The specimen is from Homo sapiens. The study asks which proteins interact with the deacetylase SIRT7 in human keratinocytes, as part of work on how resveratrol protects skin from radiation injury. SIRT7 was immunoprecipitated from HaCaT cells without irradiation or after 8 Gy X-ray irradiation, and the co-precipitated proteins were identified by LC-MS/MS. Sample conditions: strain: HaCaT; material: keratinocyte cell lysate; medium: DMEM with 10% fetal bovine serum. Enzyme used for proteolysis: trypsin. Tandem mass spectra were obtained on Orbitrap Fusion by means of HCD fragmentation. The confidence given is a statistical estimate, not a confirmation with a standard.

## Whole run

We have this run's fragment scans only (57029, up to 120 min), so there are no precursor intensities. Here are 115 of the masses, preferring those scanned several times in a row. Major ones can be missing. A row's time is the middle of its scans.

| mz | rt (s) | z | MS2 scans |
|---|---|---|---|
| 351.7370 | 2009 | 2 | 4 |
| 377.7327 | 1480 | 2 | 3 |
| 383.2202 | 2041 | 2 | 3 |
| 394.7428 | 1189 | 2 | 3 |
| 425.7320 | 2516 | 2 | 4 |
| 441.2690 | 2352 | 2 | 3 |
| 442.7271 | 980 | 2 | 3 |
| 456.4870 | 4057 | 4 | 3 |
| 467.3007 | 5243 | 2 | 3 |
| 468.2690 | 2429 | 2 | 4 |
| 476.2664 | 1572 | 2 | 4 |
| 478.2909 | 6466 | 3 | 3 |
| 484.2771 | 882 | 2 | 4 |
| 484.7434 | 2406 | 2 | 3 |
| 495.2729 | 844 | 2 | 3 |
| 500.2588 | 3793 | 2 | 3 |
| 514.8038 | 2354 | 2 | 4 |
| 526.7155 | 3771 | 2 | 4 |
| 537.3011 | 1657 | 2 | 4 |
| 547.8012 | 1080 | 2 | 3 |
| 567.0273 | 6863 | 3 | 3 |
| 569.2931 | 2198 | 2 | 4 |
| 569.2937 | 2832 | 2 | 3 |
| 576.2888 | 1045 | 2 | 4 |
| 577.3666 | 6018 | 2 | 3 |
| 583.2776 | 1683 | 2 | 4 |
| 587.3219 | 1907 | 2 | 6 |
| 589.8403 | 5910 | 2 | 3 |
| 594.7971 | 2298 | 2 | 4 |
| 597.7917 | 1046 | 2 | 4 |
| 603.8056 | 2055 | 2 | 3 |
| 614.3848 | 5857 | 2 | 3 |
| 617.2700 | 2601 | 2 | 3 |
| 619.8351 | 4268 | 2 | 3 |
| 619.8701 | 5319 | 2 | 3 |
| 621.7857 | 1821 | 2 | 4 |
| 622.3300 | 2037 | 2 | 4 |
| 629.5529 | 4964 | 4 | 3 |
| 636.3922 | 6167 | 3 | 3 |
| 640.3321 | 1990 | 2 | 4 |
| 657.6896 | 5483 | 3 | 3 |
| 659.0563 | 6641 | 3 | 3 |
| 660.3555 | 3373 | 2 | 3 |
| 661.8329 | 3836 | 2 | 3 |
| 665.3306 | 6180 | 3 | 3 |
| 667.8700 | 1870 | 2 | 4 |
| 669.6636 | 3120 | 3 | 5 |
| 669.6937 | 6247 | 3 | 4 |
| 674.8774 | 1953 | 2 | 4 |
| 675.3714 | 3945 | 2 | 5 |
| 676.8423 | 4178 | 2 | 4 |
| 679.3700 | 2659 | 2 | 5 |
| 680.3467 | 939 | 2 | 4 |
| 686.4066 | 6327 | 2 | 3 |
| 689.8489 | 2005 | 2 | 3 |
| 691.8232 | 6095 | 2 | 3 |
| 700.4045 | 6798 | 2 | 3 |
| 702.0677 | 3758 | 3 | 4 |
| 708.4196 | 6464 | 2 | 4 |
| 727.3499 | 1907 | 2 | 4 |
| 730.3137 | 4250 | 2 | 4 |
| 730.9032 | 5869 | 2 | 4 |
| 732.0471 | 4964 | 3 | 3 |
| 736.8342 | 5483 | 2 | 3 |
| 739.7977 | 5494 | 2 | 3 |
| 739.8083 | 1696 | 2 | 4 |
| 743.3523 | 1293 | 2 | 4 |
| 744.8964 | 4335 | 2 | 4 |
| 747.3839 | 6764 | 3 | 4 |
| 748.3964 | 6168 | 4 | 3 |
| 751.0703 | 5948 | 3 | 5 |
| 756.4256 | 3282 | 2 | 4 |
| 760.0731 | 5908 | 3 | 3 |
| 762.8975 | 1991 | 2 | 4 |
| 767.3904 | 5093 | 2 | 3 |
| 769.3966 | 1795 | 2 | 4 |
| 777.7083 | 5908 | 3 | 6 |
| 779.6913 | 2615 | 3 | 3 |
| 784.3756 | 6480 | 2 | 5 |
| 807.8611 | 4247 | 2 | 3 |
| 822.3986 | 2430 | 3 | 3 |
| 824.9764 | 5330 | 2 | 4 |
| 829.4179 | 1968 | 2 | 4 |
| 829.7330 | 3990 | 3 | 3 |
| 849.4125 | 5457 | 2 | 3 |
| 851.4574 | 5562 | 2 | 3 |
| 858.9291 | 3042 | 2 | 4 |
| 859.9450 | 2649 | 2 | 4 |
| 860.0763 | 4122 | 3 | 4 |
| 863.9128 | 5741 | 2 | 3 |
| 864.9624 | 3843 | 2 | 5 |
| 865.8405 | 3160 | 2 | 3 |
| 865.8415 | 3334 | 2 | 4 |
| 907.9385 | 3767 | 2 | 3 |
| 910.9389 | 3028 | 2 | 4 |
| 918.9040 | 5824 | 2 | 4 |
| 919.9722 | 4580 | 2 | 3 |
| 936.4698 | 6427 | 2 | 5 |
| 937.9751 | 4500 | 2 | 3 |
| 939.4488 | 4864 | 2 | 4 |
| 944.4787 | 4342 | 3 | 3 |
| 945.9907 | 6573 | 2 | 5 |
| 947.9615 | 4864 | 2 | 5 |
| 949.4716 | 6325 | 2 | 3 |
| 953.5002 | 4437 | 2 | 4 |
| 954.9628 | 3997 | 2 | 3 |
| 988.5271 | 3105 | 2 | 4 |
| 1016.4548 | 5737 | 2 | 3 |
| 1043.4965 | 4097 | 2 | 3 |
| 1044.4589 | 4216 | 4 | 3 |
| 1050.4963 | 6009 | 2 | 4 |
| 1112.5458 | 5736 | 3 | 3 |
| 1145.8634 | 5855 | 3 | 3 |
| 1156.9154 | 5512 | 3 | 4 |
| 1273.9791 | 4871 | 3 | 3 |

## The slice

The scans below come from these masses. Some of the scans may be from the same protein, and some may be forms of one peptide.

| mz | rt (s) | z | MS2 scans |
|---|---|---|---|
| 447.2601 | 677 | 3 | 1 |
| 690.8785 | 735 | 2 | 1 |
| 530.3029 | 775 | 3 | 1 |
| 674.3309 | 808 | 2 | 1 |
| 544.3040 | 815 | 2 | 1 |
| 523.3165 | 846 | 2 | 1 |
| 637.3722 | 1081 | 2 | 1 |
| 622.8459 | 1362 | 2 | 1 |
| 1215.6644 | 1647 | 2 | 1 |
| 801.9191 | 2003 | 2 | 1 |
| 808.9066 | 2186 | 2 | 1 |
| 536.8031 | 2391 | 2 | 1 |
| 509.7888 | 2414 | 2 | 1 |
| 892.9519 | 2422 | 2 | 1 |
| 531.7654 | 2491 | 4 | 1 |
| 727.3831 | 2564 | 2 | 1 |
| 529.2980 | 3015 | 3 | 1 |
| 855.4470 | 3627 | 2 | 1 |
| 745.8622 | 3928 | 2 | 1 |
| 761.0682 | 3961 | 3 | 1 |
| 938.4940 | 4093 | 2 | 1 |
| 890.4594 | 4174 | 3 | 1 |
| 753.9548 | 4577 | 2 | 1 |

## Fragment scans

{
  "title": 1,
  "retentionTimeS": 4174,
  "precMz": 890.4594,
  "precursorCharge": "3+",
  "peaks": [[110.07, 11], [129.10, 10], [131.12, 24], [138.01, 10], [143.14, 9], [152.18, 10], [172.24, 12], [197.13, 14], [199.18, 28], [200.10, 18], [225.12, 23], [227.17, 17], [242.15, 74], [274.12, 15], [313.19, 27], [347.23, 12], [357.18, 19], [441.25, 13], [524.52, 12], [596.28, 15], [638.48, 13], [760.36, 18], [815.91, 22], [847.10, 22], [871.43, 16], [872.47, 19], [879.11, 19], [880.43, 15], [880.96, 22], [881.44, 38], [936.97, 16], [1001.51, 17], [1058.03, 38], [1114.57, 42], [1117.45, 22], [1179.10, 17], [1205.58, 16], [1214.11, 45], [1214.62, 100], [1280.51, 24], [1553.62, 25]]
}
Ion assignments:
  815.91 y14^2
  1058.03 y18^2
  1114.57 y19^2
  1214.11 y21^2
  242.15 b2
  313.19 b3
  441.25 b4
  129.10 y1-H2O
  871.43 y15-NH3^2
  225.12 b2-NH3
  357.18 internal-LNE
  110.07 immonium H
  1214.62 y21^2 M+1
Best match: LQAQLNELQAQLSQKEQAAEHYK as its M+1 isotope
Match confidence: 55%
Source protein: Nuclear mitotic apparatus protein 1 (NUMA1, Q14980), if the peptide is right

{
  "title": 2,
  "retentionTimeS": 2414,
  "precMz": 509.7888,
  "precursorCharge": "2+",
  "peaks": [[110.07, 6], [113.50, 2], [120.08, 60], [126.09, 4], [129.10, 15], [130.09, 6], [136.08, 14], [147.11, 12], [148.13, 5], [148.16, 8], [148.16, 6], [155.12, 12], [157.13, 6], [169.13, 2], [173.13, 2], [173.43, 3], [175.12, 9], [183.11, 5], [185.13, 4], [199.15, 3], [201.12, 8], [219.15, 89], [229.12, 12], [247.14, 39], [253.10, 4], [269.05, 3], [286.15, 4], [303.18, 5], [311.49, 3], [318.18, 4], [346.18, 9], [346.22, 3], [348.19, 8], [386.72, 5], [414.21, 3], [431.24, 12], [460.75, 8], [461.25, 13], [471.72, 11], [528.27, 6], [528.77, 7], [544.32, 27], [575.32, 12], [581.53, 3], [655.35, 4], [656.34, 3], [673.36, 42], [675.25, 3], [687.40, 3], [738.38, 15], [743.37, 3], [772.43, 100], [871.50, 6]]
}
Ion assignments:
  175.12 y1
  303.18 y2
  431.24 y3
  544.32 y4
  673.36 y5
  772.43 y6
  386.72 y6^2
  871.50 y7
  247.14 b2
  346.22 b3
  286.15 y2-NH3
  414.21 y3-NH3
  655.35 y5-H2O
  656.34 y5-NH3
  219.15 a2
  199.15 internal-VV
  201.12 internal-VE-CO
  229.12 internal-VE
  120.08 immonium F
Best match: FVVELQQR
Match confidence: 99%
Source protein: Mitotic spindle assembly checkpoint protein MAD1 (MAD1L1, Q9Y6D9)

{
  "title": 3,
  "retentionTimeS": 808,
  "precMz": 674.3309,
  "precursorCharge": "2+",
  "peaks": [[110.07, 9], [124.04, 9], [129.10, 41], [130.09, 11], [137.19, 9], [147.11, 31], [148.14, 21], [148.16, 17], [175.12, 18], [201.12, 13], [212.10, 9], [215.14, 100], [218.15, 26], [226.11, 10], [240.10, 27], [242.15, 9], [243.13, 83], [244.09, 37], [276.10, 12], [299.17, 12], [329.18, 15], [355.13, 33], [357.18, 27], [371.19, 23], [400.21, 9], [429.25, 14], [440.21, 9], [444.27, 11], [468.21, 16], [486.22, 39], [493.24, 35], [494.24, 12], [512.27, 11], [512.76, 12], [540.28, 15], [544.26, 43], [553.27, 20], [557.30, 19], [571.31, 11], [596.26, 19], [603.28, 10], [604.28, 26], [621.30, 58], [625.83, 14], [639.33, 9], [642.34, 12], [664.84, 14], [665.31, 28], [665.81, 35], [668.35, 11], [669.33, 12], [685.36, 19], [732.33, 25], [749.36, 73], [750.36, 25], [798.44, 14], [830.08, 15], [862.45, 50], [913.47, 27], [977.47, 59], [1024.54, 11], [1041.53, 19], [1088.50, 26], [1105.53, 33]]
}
Ion assignments:
  147.11 y1
  218.15 y2
  493.24 y4
  621.30 y5
  749.36 y6
  862.45 y7
  977.47 y8
  1105.53 y9
  553.27 y9^2
  243.13 b2
  371.19 b3
  486.22 b4
  129.10 y1-H2O
  130.09 y1-NH3
  201.12 y2-NH3
  329.18 y3-NH3
  429.25 y4-CH4SO
  557.30 y5-CH4SO
  604.28 y5-NH3
  685.36 y6-CH4SO
  732.33 y6-NH3
  913.47 y8-CH4SO
  1041.53 y9-CH4SO
  1088.50 y9-NH3
  544.26 y9-H2O^2
  468.21 b4-H2O
  215.14 a2
  642.34 precursor-CH4SO^2
  665.81 precursor-NH3^2
  244.09 internal-QD
  276.10 internal-QM[+15.9949]
  357.18 internal-QDL
Best match: LEQDLQQM[+15.9949]QAK
Match confidence: 99%
Source protein: Nucleoprotein TPR (TPR, P12270)

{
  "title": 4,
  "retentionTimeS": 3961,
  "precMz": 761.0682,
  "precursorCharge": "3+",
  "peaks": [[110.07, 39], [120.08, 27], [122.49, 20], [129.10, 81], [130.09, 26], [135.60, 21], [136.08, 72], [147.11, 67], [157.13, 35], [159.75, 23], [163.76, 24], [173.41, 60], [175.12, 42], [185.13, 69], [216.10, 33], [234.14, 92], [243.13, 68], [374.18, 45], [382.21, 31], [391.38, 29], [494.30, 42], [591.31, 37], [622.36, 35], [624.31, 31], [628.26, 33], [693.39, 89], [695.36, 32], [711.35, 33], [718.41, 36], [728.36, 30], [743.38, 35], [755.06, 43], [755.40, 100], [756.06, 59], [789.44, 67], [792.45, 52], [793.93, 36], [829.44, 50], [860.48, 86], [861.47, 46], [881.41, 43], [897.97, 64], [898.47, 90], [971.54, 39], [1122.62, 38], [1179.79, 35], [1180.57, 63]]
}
Ion assignments:
  147.11 y1
  234.14 y2
  718.41 y6
  789.44 y7
  860.48 y8
  793.93 y15^2
  829.44 y16^2
  897.97 y17^2
  243.13 b2
  374.18 b3
  624.31 b5
  695.36 b6
  881.41 b8
  1180.57 b11
  711.35 b13^2
  129.10 y1-H2O
  130.09 y1-NH3
  755.06 precursor-H2O^3
  755.40 precursor-NH3^3
  110.07 immonium H
  898.47 y17^2 M+1
Best match: ELMLHAADVEALQAAKEQVSK
Match confidence: 99%
Source protein: Nucleoprotein TPR (TPR, P12270)
Another precursor seems to contribute: IAGGTSNEVAQFLSK/2 at m/z 761.40, with b2 185.13, y4 494.30, y5 622.36, y6 693.39, y7 792.45

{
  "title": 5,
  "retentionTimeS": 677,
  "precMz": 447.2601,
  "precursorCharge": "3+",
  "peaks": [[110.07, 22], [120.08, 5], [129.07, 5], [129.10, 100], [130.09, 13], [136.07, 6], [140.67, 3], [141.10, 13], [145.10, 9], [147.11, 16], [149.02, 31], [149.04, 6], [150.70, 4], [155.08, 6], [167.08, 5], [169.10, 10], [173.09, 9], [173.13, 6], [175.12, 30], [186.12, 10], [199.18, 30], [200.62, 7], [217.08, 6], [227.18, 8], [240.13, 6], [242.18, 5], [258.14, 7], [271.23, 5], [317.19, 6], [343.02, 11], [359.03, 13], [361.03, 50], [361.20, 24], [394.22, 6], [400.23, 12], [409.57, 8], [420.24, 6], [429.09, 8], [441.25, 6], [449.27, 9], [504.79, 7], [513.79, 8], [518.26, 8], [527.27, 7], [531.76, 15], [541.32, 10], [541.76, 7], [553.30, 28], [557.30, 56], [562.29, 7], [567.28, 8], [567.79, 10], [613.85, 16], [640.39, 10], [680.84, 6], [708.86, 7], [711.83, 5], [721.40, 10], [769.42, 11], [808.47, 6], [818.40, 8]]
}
Ion assignments:
  175.12 y1
  541.32 y4
  640.39 y5
  769.42 y6
  449.27 y7^2
  513.79 y8^2
  557.30 y9^2
  613.85 y10^2
  409.57 y10^3
  227.18 b2
  400.23 b7^2
  504.79 y8-H2O^2
  199.18 a2
  441.25 precursor-H2O^3
  110.07 immonium H
Best match: LLSEKEVHTKR
Match confidence: 99%
Source protein: Nucleoprotein TPR (TPR, P12270)

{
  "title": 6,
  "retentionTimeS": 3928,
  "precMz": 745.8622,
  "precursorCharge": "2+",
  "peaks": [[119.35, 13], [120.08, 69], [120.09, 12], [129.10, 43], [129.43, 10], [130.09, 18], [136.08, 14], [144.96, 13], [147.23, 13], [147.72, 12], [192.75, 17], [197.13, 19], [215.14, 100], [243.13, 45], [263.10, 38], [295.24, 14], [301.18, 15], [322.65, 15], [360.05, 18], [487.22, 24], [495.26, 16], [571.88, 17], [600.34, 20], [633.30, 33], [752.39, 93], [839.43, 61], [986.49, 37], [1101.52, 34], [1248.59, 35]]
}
Ion assignments:
  752.39 y6
  839.43 y7
  986.49 y8
  1101.52 y9
  1248.59 y10
  243.13 b2
  129.10 y1-H2O
  130.09 y1-NH3
  487.22 b4-H2O
  215.14 a2
  263.10 internal-FD
  120.08 immonium F
Best match: EIFDFSPEEHLK
Match confidence: 90%
Source protein: Nesprin-2 (SYNE2, Q8WXH0)

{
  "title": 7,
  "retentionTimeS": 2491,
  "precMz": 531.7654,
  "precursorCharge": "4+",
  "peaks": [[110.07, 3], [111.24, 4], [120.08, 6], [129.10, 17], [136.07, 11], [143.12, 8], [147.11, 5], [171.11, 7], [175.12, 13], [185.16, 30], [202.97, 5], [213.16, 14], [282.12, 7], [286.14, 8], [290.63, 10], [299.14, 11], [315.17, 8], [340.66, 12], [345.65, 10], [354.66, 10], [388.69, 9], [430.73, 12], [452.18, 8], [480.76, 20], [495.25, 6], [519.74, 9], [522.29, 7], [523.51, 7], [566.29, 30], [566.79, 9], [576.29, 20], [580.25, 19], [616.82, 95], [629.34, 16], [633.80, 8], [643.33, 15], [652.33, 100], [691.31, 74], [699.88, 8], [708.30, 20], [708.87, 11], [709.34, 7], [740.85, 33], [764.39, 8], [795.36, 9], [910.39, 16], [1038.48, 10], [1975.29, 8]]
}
Ion assignments:
  175.12 y1
  430.73 y7^2
  495.25 y8^2
  566.29 y10^2
  616.82 y11^2
  652.33 y12^2
  708.87 y13^2
  452.18 b4
  580.25 b5
  290.63 b5^2
  708.30 b6
  354.66 b6^2
  643.33 y12-H2O^2
  764.39 y14-NH3^2
  282.12 b5-NH3^2
  345.65 b6-H2O^2
  110.07 immonium H
Best match: QDHAQQLATAAEEREASLR
Match confidence: 99%
Source protein: Nuclear mitotic apparatus protein 1 (NUMA1, Q14980)

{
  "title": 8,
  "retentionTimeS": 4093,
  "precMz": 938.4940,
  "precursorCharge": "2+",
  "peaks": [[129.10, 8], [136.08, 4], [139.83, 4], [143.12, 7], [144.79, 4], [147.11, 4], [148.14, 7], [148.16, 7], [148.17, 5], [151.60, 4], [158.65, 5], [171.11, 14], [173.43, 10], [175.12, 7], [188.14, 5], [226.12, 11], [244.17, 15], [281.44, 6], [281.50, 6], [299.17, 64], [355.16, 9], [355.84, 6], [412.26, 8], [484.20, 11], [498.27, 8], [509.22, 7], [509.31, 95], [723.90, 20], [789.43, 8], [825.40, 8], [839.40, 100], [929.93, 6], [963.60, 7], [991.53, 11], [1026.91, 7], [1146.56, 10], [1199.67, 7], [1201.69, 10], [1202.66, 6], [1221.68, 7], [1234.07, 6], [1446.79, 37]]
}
Ion assignments:
  147.11 y1
  244.17 y2
  412.26 y4
  509.31 y5
  963.60 y9
  1221.68 y11
  1446.79 y13
  723.90 y13^2
  789.43 y14^2
  171.11 b2
  299.17 b3
  129.10 y1-H2O
  143.12 a2
  226.12 internal-PQ
  355.16 internal-PQE
  484.20 internal-PQEE
Best match: VAQMPQEEVELLPPAPK
Match confidence: 99%
Source protein: Bromodomain-containing protein 3 (BRD3, Q15059)

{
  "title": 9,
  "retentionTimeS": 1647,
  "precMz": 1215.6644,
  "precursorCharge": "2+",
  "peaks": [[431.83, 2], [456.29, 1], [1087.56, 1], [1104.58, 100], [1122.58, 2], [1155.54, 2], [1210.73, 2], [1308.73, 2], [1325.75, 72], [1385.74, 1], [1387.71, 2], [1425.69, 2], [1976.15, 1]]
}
Ion assignments: nothing assigned
Best match: unassigned

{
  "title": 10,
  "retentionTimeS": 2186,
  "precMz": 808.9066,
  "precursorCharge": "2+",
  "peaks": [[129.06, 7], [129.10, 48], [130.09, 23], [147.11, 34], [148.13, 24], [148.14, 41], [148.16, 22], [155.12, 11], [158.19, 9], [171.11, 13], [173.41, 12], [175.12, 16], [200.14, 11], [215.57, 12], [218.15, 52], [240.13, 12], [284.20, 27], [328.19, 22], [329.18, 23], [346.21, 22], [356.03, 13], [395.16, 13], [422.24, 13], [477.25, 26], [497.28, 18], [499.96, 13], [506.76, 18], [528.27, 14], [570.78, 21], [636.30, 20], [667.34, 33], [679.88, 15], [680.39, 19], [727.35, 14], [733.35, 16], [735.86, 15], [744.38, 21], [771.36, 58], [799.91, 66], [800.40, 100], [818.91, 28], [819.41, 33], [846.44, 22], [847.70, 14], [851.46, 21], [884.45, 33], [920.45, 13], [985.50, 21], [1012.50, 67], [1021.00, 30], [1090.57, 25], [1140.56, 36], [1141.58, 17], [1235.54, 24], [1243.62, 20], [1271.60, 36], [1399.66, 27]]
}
Ion assignments:
  147.11 y1
  218.15 y2
  346.21 y3
  477.25 y4
  846.44 y7
  744.38 y12^2
  528.27 b4
  771.36 b6
  884.45 b7
  1012.50 b8
  506.76 b8^2
  1140.56 b9
  570.78 b9^2
  1271.60 b10
  636.30 b10^2
  1399.66 b11
  735.86 b12^2
  129.10 y1-H2O
  130.09 y1-NH3
  200.14 y2-H2O
  328.19 y3-H2O
  329.18 y3-NH3
  799.91 precursor-H2O^2
  800.40 precursor-NH3^2
Best match: ERLEQDLQQMQAK
Match confidence: 99%
Source protein: Nucleoprotein TPR (TPR, P12270)

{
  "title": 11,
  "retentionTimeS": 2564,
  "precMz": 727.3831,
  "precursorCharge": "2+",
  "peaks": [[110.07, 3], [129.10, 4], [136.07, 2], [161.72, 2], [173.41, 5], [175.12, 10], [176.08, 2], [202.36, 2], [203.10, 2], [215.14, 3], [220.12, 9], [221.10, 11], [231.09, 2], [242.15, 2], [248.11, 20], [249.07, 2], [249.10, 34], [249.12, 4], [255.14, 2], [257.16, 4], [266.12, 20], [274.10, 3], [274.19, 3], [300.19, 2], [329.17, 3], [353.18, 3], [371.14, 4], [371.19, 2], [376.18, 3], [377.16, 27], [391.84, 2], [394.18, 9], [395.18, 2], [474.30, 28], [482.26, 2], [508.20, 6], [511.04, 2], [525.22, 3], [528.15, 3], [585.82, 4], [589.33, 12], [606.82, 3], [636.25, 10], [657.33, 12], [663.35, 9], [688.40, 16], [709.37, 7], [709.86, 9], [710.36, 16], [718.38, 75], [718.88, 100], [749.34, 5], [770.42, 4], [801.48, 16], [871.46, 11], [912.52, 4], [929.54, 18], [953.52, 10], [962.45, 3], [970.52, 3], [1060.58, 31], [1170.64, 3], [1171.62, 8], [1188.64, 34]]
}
Ion assignments:
  175.12 y1
  274.19 y2
  474.30 y4
  589.33 y5
  688.40 y6
  801.48 y7
  929.54 y8
  1060.58 y9
  1188.64 y10
  663.35 y11^2
  266.12 b2
  394.18 b3
  525.22 b4
  257.16 y2-NH3
  912.52 y8-NH3
  1170.64 y10-H2O
  1171.62 y10-NH3
  248.11 b2-H2O
  249.10 b2-NH3
  376.18 b3-H2O
  377.16 b3-NH3
  508.20 b4-NH3
  636.25 b5-NH3
  749.34 b6-NH3
  962.45 b8-H2O
  718.38 precursor-H2O^2
  718.88 precursor-NH3^2
  300.19 internal-SIV
  110.07 immonium H
Best match: QHQMQLVDSIVR
Match confidence: 99%
Source protein: Nucleoprotein TPR (TPR, P12270)

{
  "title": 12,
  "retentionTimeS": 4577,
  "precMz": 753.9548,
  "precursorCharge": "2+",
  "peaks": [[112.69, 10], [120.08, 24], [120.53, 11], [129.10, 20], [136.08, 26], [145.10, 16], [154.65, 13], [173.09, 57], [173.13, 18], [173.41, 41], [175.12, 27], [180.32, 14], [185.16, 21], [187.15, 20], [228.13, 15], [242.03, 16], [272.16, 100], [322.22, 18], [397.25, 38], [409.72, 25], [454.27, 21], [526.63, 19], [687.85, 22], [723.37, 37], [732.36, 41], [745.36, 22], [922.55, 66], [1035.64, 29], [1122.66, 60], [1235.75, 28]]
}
Ion assignments:
  397.25 y3
  922.55 y8
  1035.64 y9
  1122.66 y10
  1235.75 y11
  173.09 b2
  272.16 b3
  129.10 y1-H2O
  454.27 b5-H2O
  145.10 a2
Best match: TAVISIGNQLLHLK
Match confidence: 90%
Source protein: Nesprin-2 (SYNE2, Q8WXH0)

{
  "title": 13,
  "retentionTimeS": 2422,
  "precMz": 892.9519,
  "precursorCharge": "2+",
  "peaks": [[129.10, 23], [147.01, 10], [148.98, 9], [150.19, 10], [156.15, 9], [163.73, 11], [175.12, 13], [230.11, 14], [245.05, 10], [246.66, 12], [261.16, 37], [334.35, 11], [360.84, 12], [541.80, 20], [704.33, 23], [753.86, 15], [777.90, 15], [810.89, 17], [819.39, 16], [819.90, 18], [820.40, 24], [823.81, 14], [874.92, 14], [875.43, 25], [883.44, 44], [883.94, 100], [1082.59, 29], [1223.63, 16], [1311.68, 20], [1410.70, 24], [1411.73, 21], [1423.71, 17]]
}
Ion assignments: nothing assigned
Best match: not identified

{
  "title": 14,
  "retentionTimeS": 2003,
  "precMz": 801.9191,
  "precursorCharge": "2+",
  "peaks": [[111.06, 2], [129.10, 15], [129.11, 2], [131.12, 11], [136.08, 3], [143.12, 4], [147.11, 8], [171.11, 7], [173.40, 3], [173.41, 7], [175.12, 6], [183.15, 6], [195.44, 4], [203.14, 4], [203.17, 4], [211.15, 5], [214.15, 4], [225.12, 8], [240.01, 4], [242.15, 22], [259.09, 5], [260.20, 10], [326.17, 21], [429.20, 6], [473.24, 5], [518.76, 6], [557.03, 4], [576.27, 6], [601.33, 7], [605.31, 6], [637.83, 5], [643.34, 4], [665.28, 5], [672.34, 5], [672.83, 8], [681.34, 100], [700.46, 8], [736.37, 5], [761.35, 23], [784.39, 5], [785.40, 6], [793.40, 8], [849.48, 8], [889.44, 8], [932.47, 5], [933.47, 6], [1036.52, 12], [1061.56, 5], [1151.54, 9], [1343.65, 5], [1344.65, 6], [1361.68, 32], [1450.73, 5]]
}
Ion assignments:
  175.12 y1
  761.35 y7
  889.44 y8
  1036.52 y9
  518.76 y9^2
  1151.54 y10
  576.27 y10^2
  1361.68 y12
  681.34 y12^2
  242.15 b2
  1343.65 y12-H2O
  1344.65 y12-NH3
  672.34 y12-H2O^2
  672.83 y12-NH3^2
  736.37 y13-H2O^2
  225.12 b2-NH3
  214.15 a2
  793.40 precursor-NH3^2
  183.15 internal-PL-CO
  211.15 internal-PL
  326.17 internal-PLD
  473.24 internal-PLDF
  601.33 internal-PLDFK
Best match: LQPLDFKGNAEQSR
Match confidence: 90%
Source protein: Antithrombin-III (SERPINC1, P41361, Bos taurus), a common contaminant

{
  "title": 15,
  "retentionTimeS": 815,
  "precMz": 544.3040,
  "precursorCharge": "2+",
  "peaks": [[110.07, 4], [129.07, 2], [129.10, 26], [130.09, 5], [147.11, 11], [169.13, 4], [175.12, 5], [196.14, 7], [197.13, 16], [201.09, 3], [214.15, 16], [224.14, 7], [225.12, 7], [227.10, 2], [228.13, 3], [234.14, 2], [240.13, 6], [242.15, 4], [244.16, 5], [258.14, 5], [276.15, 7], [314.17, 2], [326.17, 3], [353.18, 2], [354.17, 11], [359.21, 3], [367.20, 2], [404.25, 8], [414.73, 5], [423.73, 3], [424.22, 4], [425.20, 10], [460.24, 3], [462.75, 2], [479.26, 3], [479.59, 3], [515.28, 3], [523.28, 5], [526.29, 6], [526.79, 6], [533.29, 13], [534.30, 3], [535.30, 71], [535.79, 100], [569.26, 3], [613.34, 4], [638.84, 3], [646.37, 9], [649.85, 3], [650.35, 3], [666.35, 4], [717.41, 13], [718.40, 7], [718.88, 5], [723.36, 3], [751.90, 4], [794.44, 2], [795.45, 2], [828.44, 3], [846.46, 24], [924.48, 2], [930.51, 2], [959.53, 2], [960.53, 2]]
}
Ion assignments:
  147.11 y1
  276.15 y2
  404.25 y3
  533.29 y4
  646.37 y5
  717.41 y6
  359.21 y6^2
  846.46 y7
  423.73 y7^2
  959.53 y8
  242.15 b2
  129.10 y1-H2O
  130.09 y1-NH3
  258.14 y2-H2O
  515.28 y4-H2O
  828.44 y7-H2O
  414.73 y7-H2O^2
  224.14 b2-H2O
  225.12 b2-NH3
  353.18 b3-H2O
  354.17 b3-NH3
  424.22 b4-H2O
  425.20 b4-NH3
  666.35 b6-H2O
  794.44 b7-H2O
  214.15 a2
  535.30 precursor-H2O^2
  535.79 precursor-NH3^2
  201.09 internal-EA
  314.17 internal-LEA
  795.45 b7-H2O M+1
  960.53 y8 M+1
Best match: QLEALEKEK
Match confidence: 99%
Source protein: Nuclear mitotic apparatus protein 1 (NUMA1, Q14980)

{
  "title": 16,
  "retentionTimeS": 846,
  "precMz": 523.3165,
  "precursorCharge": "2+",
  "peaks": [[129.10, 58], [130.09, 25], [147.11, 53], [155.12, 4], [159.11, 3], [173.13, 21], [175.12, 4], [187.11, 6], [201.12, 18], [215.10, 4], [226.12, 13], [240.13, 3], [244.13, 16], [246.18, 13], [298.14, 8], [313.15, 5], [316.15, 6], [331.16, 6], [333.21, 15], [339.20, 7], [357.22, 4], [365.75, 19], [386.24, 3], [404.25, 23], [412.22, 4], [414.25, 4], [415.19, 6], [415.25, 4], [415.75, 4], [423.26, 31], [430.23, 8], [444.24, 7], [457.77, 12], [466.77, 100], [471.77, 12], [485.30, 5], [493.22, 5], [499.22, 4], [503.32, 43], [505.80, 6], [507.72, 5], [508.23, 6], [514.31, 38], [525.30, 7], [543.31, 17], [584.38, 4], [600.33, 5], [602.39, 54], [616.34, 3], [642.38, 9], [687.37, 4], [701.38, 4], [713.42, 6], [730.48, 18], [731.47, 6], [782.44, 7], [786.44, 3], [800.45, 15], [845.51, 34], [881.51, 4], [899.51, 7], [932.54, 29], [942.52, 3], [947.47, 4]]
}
Ion assignments:
  147.11 y1
  246.18 y2
  333.21 y3
  404.25 y4
  503.32 y5
  602.39 y6
  730.48 y7
  365.75 y7^2
  845.51 y8
  423.26 y8^2
  932.54 y9
  466.77 y9^2
  201.12 b2
  316.15 b3
  444.24 b4
  543.31 b5
  642.38 b6
  713.42 b7
  800.45 b8
  899.51 b9
  129.10 y1-H2O
  130.09 y1-NH3
  386.24 y4-H2O
  485.30 y5-H2O
  584.38 y6-H2O
  414.25 y8-H2O^2
  457.77 y9-H2O^2
  298.14 b3-H2O
  525.30 b5-H2O
  782.44 b8-H2O
  881.51 b9-H2O
  173.13 a2
  514.31 precursor-H2O^2
  159.11 internal-SV-CO
  187.11 internal-SV
  244.13 internal-DK
  313.15 internal-SDK-H2O
  331.16 internal-SDK
  430.23 internal-SDKV
Best match: LSDKVVASVK
Match confidence: 99%
Source protein: Nucleoprotein TPR (TPR, P12270)

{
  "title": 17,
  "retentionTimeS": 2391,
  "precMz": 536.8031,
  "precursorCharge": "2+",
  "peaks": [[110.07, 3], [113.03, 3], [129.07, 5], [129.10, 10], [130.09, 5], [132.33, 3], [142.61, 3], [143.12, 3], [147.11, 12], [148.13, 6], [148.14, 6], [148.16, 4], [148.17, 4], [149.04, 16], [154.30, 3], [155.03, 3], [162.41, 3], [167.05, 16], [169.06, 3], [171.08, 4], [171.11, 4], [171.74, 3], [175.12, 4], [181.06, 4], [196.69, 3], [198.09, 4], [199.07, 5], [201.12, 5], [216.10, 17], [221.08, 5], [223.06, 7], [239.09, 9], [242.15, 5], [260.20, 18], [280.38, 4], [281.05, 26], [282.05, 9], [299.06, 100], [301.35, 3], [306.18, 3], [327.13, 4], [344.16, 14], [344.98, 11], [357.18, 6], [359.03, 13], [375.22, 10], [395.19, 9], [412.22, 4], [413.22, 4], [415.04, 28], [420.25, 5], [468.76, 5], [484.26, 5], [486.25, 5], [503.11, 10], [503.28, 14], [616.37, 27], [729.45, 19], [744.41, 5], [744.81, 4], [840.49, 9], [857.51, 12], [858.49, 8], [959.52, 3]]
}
Ion assignments:
  147.11 y1
  260.20 y2
  375.22 y3
  503.28 y4
  616.37 y5
  729.45 y6
  857.51 y7
  216.10 b2
  344.16 b3
  129.10 y1-H2O
  130.09 y1-NH3
  420.25 y7-H2O^2
  198.09 b2-H2O
  199.07 b2-NH3
  327.13 b3-NH3
  357.18 internal-LQD
Best match: TNQLLQDIK
Match confidence: 99%
Source protein: Nesprin-2 (SYNE2, Q8WXH0)

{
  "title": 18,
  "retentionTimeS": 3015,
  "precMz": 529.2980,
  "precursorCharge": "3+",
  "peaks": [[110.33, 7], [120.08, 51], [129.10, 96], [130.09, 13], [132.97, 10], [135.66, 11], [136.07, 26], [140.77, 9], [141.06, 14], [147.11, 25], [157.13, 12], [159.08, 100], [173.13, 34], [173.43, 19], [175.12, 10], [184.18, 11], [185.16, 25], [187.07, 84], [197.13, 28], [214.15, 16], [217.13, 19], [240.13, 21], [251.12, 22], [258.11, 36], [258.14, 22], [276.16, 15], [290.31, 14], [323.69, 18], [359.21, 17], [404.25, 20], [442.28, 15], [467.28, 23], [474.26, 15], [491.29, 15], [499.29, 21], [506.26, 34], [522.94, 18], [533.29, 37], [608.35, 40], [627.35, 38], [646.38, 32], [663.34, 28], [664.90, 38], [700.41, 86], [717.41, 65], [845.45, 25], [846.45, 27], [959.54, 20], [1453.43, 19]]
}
Against scan 15, the neutral mass is about 498.28 Da heavier. Shared peaks include scan 15's y2, y3, y4, y5, y6, y6^2, y7 and y8.
Ion assignments:
  147.11 y1
  276.16 y2
  404.25 y3
  533.29 y4
  646.38 y5
  323.69 y5^2
  717.41 y6
  359.21 y6^2
  846.45 y7
  959.54 y8
  608.35 y10^2
  664.90 y11^2
  700.41 y12^2
  187.07 b2
  258.11 b3
  499.29 b5
  627.35 b6
  129.10 y1-H2O
  130.09 y1-NH3
  258.14 y2-H2O
  159.08 a2
Best match: DAALKQLEALEKEK
Match confidence: 99%
Source protein: Nuclear mitotic apparatus protein 1 (NUMA1, Q14980)

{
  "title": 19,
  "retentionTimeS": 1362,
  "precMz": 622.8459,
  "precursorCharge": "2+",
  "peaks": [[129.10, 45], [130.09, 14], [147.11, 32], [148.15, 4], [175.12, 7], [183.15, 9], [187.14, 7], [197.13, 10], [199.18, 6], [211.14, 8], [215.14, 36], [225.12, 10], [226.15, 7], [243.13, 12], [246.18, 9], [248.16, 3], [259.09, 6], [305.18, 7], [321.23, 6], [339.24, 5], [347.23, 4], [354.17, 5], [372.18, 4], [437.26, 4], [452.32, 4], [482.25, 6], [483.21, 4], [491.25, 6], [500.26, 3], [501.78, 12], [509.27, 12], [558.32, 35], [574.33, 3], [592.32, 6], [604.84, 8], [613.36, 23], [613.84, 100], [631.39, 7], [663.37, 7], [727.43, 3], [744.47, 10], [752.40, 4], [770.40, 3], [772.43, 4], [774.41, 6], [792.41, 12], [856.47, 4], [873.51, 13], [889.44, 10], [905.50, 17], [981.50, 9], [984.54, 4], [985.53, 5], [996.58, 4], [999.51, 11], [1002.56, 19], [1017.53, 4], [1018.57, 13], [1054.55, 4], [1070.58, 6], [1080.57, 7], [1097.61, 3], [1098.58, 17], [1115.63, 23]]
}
Ion assignments:
  147.11 y1
  246.18 y2
  347.23 y3
  631.39 y5
  744.47 y6
  873.51 y7
  437.26 y7^2
  1002.56 y8
  501.78 y8^2
  1115.63 y9
  558.32 y9^2
  243.13 b2
  372.18 b3
  770.40 b6
  999.51 b8
  500.26 b8^2
  1098.58 b9
  129.10 y1-H2O
  130.09 y1-NH3
  727.43 y6-NH3
  984.54 y8-H2O
  985.53 y8-NH3
  1097.61 y9-H2O
  225.12 b2-H2O
  354.17 b3-H2O
  483.21 b4-H2O
  752.40 b6-H2O
  981.50 b8-H2O
  491.25 b8-H2O^2
  1080.57 b9-H2O
  215.14 a2
  1070.58 a9
  613.84 precursor-H2O^2
  259.09 internal-EE
Best match: ELEELRQTVK
Match confidence: 99%
Source protein: Nuclear mitotic apparatus protein 1 (NUMA1, Q14980)

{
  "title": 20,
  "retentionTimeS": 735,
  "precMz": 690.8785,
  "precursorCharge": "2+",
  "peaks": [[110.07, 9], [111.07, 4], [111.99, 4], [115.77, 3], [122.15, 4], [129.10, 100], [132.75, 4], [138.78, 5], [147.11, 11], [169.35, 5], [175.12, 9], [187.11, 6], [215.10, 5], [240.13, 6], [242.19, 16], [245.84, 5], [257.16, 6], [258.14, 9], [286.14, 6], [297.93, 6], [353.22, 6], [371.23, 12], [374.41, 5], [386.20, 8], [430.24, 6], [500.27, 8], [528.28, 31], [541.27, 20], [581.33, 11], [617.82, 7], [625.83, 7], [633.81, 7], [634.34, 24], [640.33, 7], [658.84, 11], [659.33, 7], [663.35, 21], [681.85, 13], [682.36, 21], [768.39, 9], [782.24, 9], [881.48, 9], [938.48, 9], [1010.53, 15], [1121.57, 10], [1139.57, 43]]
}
Ion assignments:
  147.11 y1
  541.27 y4
  640.33 y5
  768.39 y6
  881.48 y7
  1010.53 y8
  1139.57 y9
  634.34 y10^2
  242.19 b2
  371.23 b3
  500.27 b4
  617.82 b10^2
  129.10 y1-H2O
  257.16 y2-H2O
  258.14 y2-NH3
  386.20 y3-H2O
  1121.57 y9-H2O
  625.83 y10-NH3^2
  353.22 b3-H2O
  682.36 precursor-NH3^2
  110.07 immonium H
Best match: LKEELQVHEQK
Match confidence: 99%
Source protein: Nesprin-2 (SYNE2, Q8WXH0)

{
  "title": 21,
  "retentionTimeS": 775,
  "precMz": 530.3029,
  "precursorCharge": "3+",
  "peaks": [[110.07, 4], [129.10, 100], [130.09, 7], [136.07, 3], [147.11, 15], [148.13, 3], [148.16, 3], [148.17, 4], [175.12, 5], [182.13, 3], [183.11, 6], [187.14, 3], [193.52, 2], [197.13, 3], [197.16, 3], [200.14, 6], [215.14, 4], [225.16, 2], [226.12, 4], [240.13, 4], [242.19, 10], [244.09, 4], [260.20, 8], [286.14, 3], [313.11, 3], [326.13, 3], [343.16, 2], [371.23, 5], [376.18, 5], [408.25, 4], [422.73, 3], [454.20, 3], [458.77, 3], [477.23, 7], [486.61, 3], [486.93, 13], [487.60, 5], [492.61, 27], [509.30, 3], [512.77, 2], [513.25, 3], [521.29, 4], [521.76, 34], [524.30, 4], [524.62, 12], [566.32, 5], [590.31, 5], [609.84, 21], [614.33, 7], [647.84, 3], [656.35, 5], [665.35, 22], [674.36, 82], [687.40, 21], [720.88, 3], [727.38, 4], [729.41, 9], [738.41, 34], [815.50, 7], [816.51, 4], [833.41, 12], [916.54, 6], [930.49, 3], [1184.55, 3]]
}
Ion assignments:
  147.11 y1
  260.20 y2
  687.40 y6
  815.50 y7
  408.25 y7^2
  916.54 y8
  509.30 y9^2
  566.32 y10^2
  609.84 y11^2
  674.36 y12^2
  738.41 y13^2
  492.61 y13^3
  242.19 b2
  371.23 b3
  665.35 b12^2
  129.10 y1-H2O
  130.09 y1-NH3
  225.16 b2-NH3
  656.35 b12-H2O^2
  524.30 precursor-H2O^3
  524.62 precursor-NH3^3
Best match: LKESNTTKGELQLK
Match confidence: 99%
Source protein: Nucleoprotein TPR (TPR, P12270)

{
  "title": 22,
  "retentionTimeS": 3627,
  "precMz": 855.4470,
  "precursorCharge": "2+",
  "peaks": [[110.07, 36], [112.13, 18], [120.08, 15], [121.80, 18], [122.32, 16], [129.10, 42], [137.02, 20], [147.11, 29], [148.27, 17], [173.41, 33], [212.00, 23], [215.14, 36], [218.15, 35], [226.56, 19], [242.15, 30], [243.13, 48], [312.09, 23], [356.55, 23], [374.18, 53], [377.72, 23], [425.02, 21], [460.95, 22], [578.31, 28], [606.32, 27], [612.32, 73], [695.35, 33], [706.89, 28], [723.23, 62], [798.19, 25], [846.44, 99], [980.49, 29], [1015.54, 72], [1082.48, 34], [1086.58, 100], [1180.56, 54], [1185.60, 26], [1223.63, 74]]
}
Relative to scan 4, the neutral mass is about 571.30 Da lighter. Shared peaks include that scan's b2, b3, b6, b11 and y1. Shifted by that mass, divided by the ion's charge: scan 4's y7 to 218.15 (y2 here), y17^2 to 612.32 (y12^2 here).
Ion assignments:
  147.11 y1
  218.15 y2
  1015.54 y10
  1086.58 y11
  1223.63 y12
  612.32 y12^2
  243.13 b2
  374.18 b3
  695.35 b6
  980.49 b9
  1180.56 b11
  129.10 y1-H2O
  215.14 a2
  846.44 precursor-H2O^2
  242.15 internal-LQ
  110.07 immonium H
Best match: ELMLHAADVEALQAAK
Match confidence: 99%
Source protein: Nucleoprotein TPR (TPR, P12270)

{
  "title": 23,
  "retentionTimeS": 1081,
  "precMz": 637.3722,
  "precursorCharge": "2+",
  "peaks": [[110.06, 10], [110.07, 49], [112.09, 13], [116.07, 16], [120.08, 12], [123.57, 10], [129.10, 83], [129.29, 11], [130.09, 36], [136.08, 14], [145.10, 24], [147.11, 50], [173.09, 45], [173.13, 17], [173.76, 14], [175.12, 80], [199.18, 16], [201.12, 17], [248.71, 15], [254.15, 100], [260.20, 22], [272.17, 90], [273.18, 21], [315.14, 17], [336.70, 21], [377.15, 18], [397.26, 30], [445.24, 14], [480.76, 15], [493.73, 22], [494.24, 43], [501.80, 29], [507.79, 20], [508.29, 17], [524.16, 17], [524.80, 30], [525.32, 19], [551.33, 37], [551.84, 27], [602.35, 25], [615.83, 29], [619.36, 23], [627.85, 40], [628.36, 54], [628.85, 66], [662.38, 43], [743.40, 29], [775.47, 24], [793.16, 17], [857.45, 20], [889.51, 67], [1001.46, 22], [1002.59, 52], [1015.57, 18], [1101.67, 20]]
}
Ion assignments:
  147.11 y1
  260.20 y2
  397.26 y3
  525.32 y4
  662.38 y5
  775.47 y6
  889.51 y7
  1002.59 y8
  501.80 y8^2
  1101.67 y9
  551.33 y9^2
  173.09 b2
  507.79 b9^2
  129.10 y1-H2O
  130.09 y1-NH3
  508.29 y4-NH3
  254.15 b3-H2O
  145.10 a2
  628.36 precursor-H2O^2
  628.85 precursor-NH3^2
  173.13 internal-TV-CO
  201.12 internal-TV
  110.07 immonium H
Best match: ATVLNLHQHLK
Match confidence: 99%
Source protein: Nesprin-2 (SYNE2, Q8WXH0)

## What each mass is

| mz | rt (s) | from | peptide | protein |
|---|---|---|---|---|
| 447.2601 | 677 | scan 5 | LLSEKEVHTKR | TPR |
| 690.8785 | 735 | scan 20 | LKEELQVHEQK | SYNE2 |
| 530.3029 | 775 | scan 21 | LKESNTTKGELQLK | TPR |
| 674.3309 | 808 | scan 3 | LEQDLQQM[+15.9949]QAK | TPR |
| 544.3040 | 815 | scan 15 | QLEALEKEK | NUMA1 |
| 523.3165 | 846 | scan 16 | LSDKVVASVK | TPR |
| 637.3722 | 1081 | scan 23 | ATVLNLHQHLK | SYNE2 |
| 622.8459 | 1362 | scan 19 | ELEELRQTVK | NUMA1 |
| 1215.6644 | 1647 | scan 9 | no label | - |
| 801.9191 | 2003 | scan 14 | LQPLDFKGNAEQSR | SERPINC1 of Bos taurus, a contaminant |
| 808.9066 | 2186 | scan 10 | ERLEQDLQQMQAK | TPR |
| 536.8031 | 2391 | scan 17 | TNQLLQDIK | SYNE2 |
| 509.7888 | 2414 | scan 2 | FVVELQQR | MAD1L1 |
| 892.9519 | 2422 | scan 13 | no label | - |
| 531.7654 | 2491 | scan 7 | QDHAQQLATAAEEREASLR | NUMA1 |
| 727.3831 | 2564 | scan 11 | QHQMQLVDSIVR | TPR |
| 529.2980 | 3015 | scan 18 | DAALKQLEALEKEK | NUMA1 |
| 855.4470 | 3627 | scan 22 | ELMLHAADVEALQAAK | TPR |
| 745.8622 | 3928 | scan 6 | EIFDFSPEEHLK | SYNE2 |
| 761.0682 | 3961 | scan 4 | ELMLHAADVEALQAAKEQVSK | TPR |
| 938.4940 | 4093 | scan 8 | VAQMPQEEVELLPPAPK | BRD3 |
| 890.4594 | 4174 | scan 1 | LQAQLNELQAQLSQKEQAAEHYK as its M+1 isotope (uncertain) | NUMA1, if the peptide is right |
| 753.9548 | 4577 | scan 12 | TAVISIGNQLLHLK | SYNE2 |

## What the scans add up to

- Scans 3, 4, 5, 10, 11, 16, 21 and 22: 8 peptides of Nucleoprotein TPR (TPR, P12270). These scans cover residues 152-165, 598-609, 1085-1105, 1166-1175, 1284-1296 and 1357-1367 of its 2363 residues.
- Scans 6, 12, 17, 20 and 23: 5 peptides of Nesprin-2 (SYNE2, Q8WXH0). These scans cover residues 1682-1692, 3917-3928, 3970-3978, 4062-4072 and 5006-5019 of its 6885 residues.
- Scans 7, 15, 18 and 19: 4 peptides of Nuclear mitotic apparatus protein 1 (NUMA1, Q14980). These scans cover residues 579-597, 600-613 and 1079-1088 of its 2115 residues. Scan 1 may belong here too.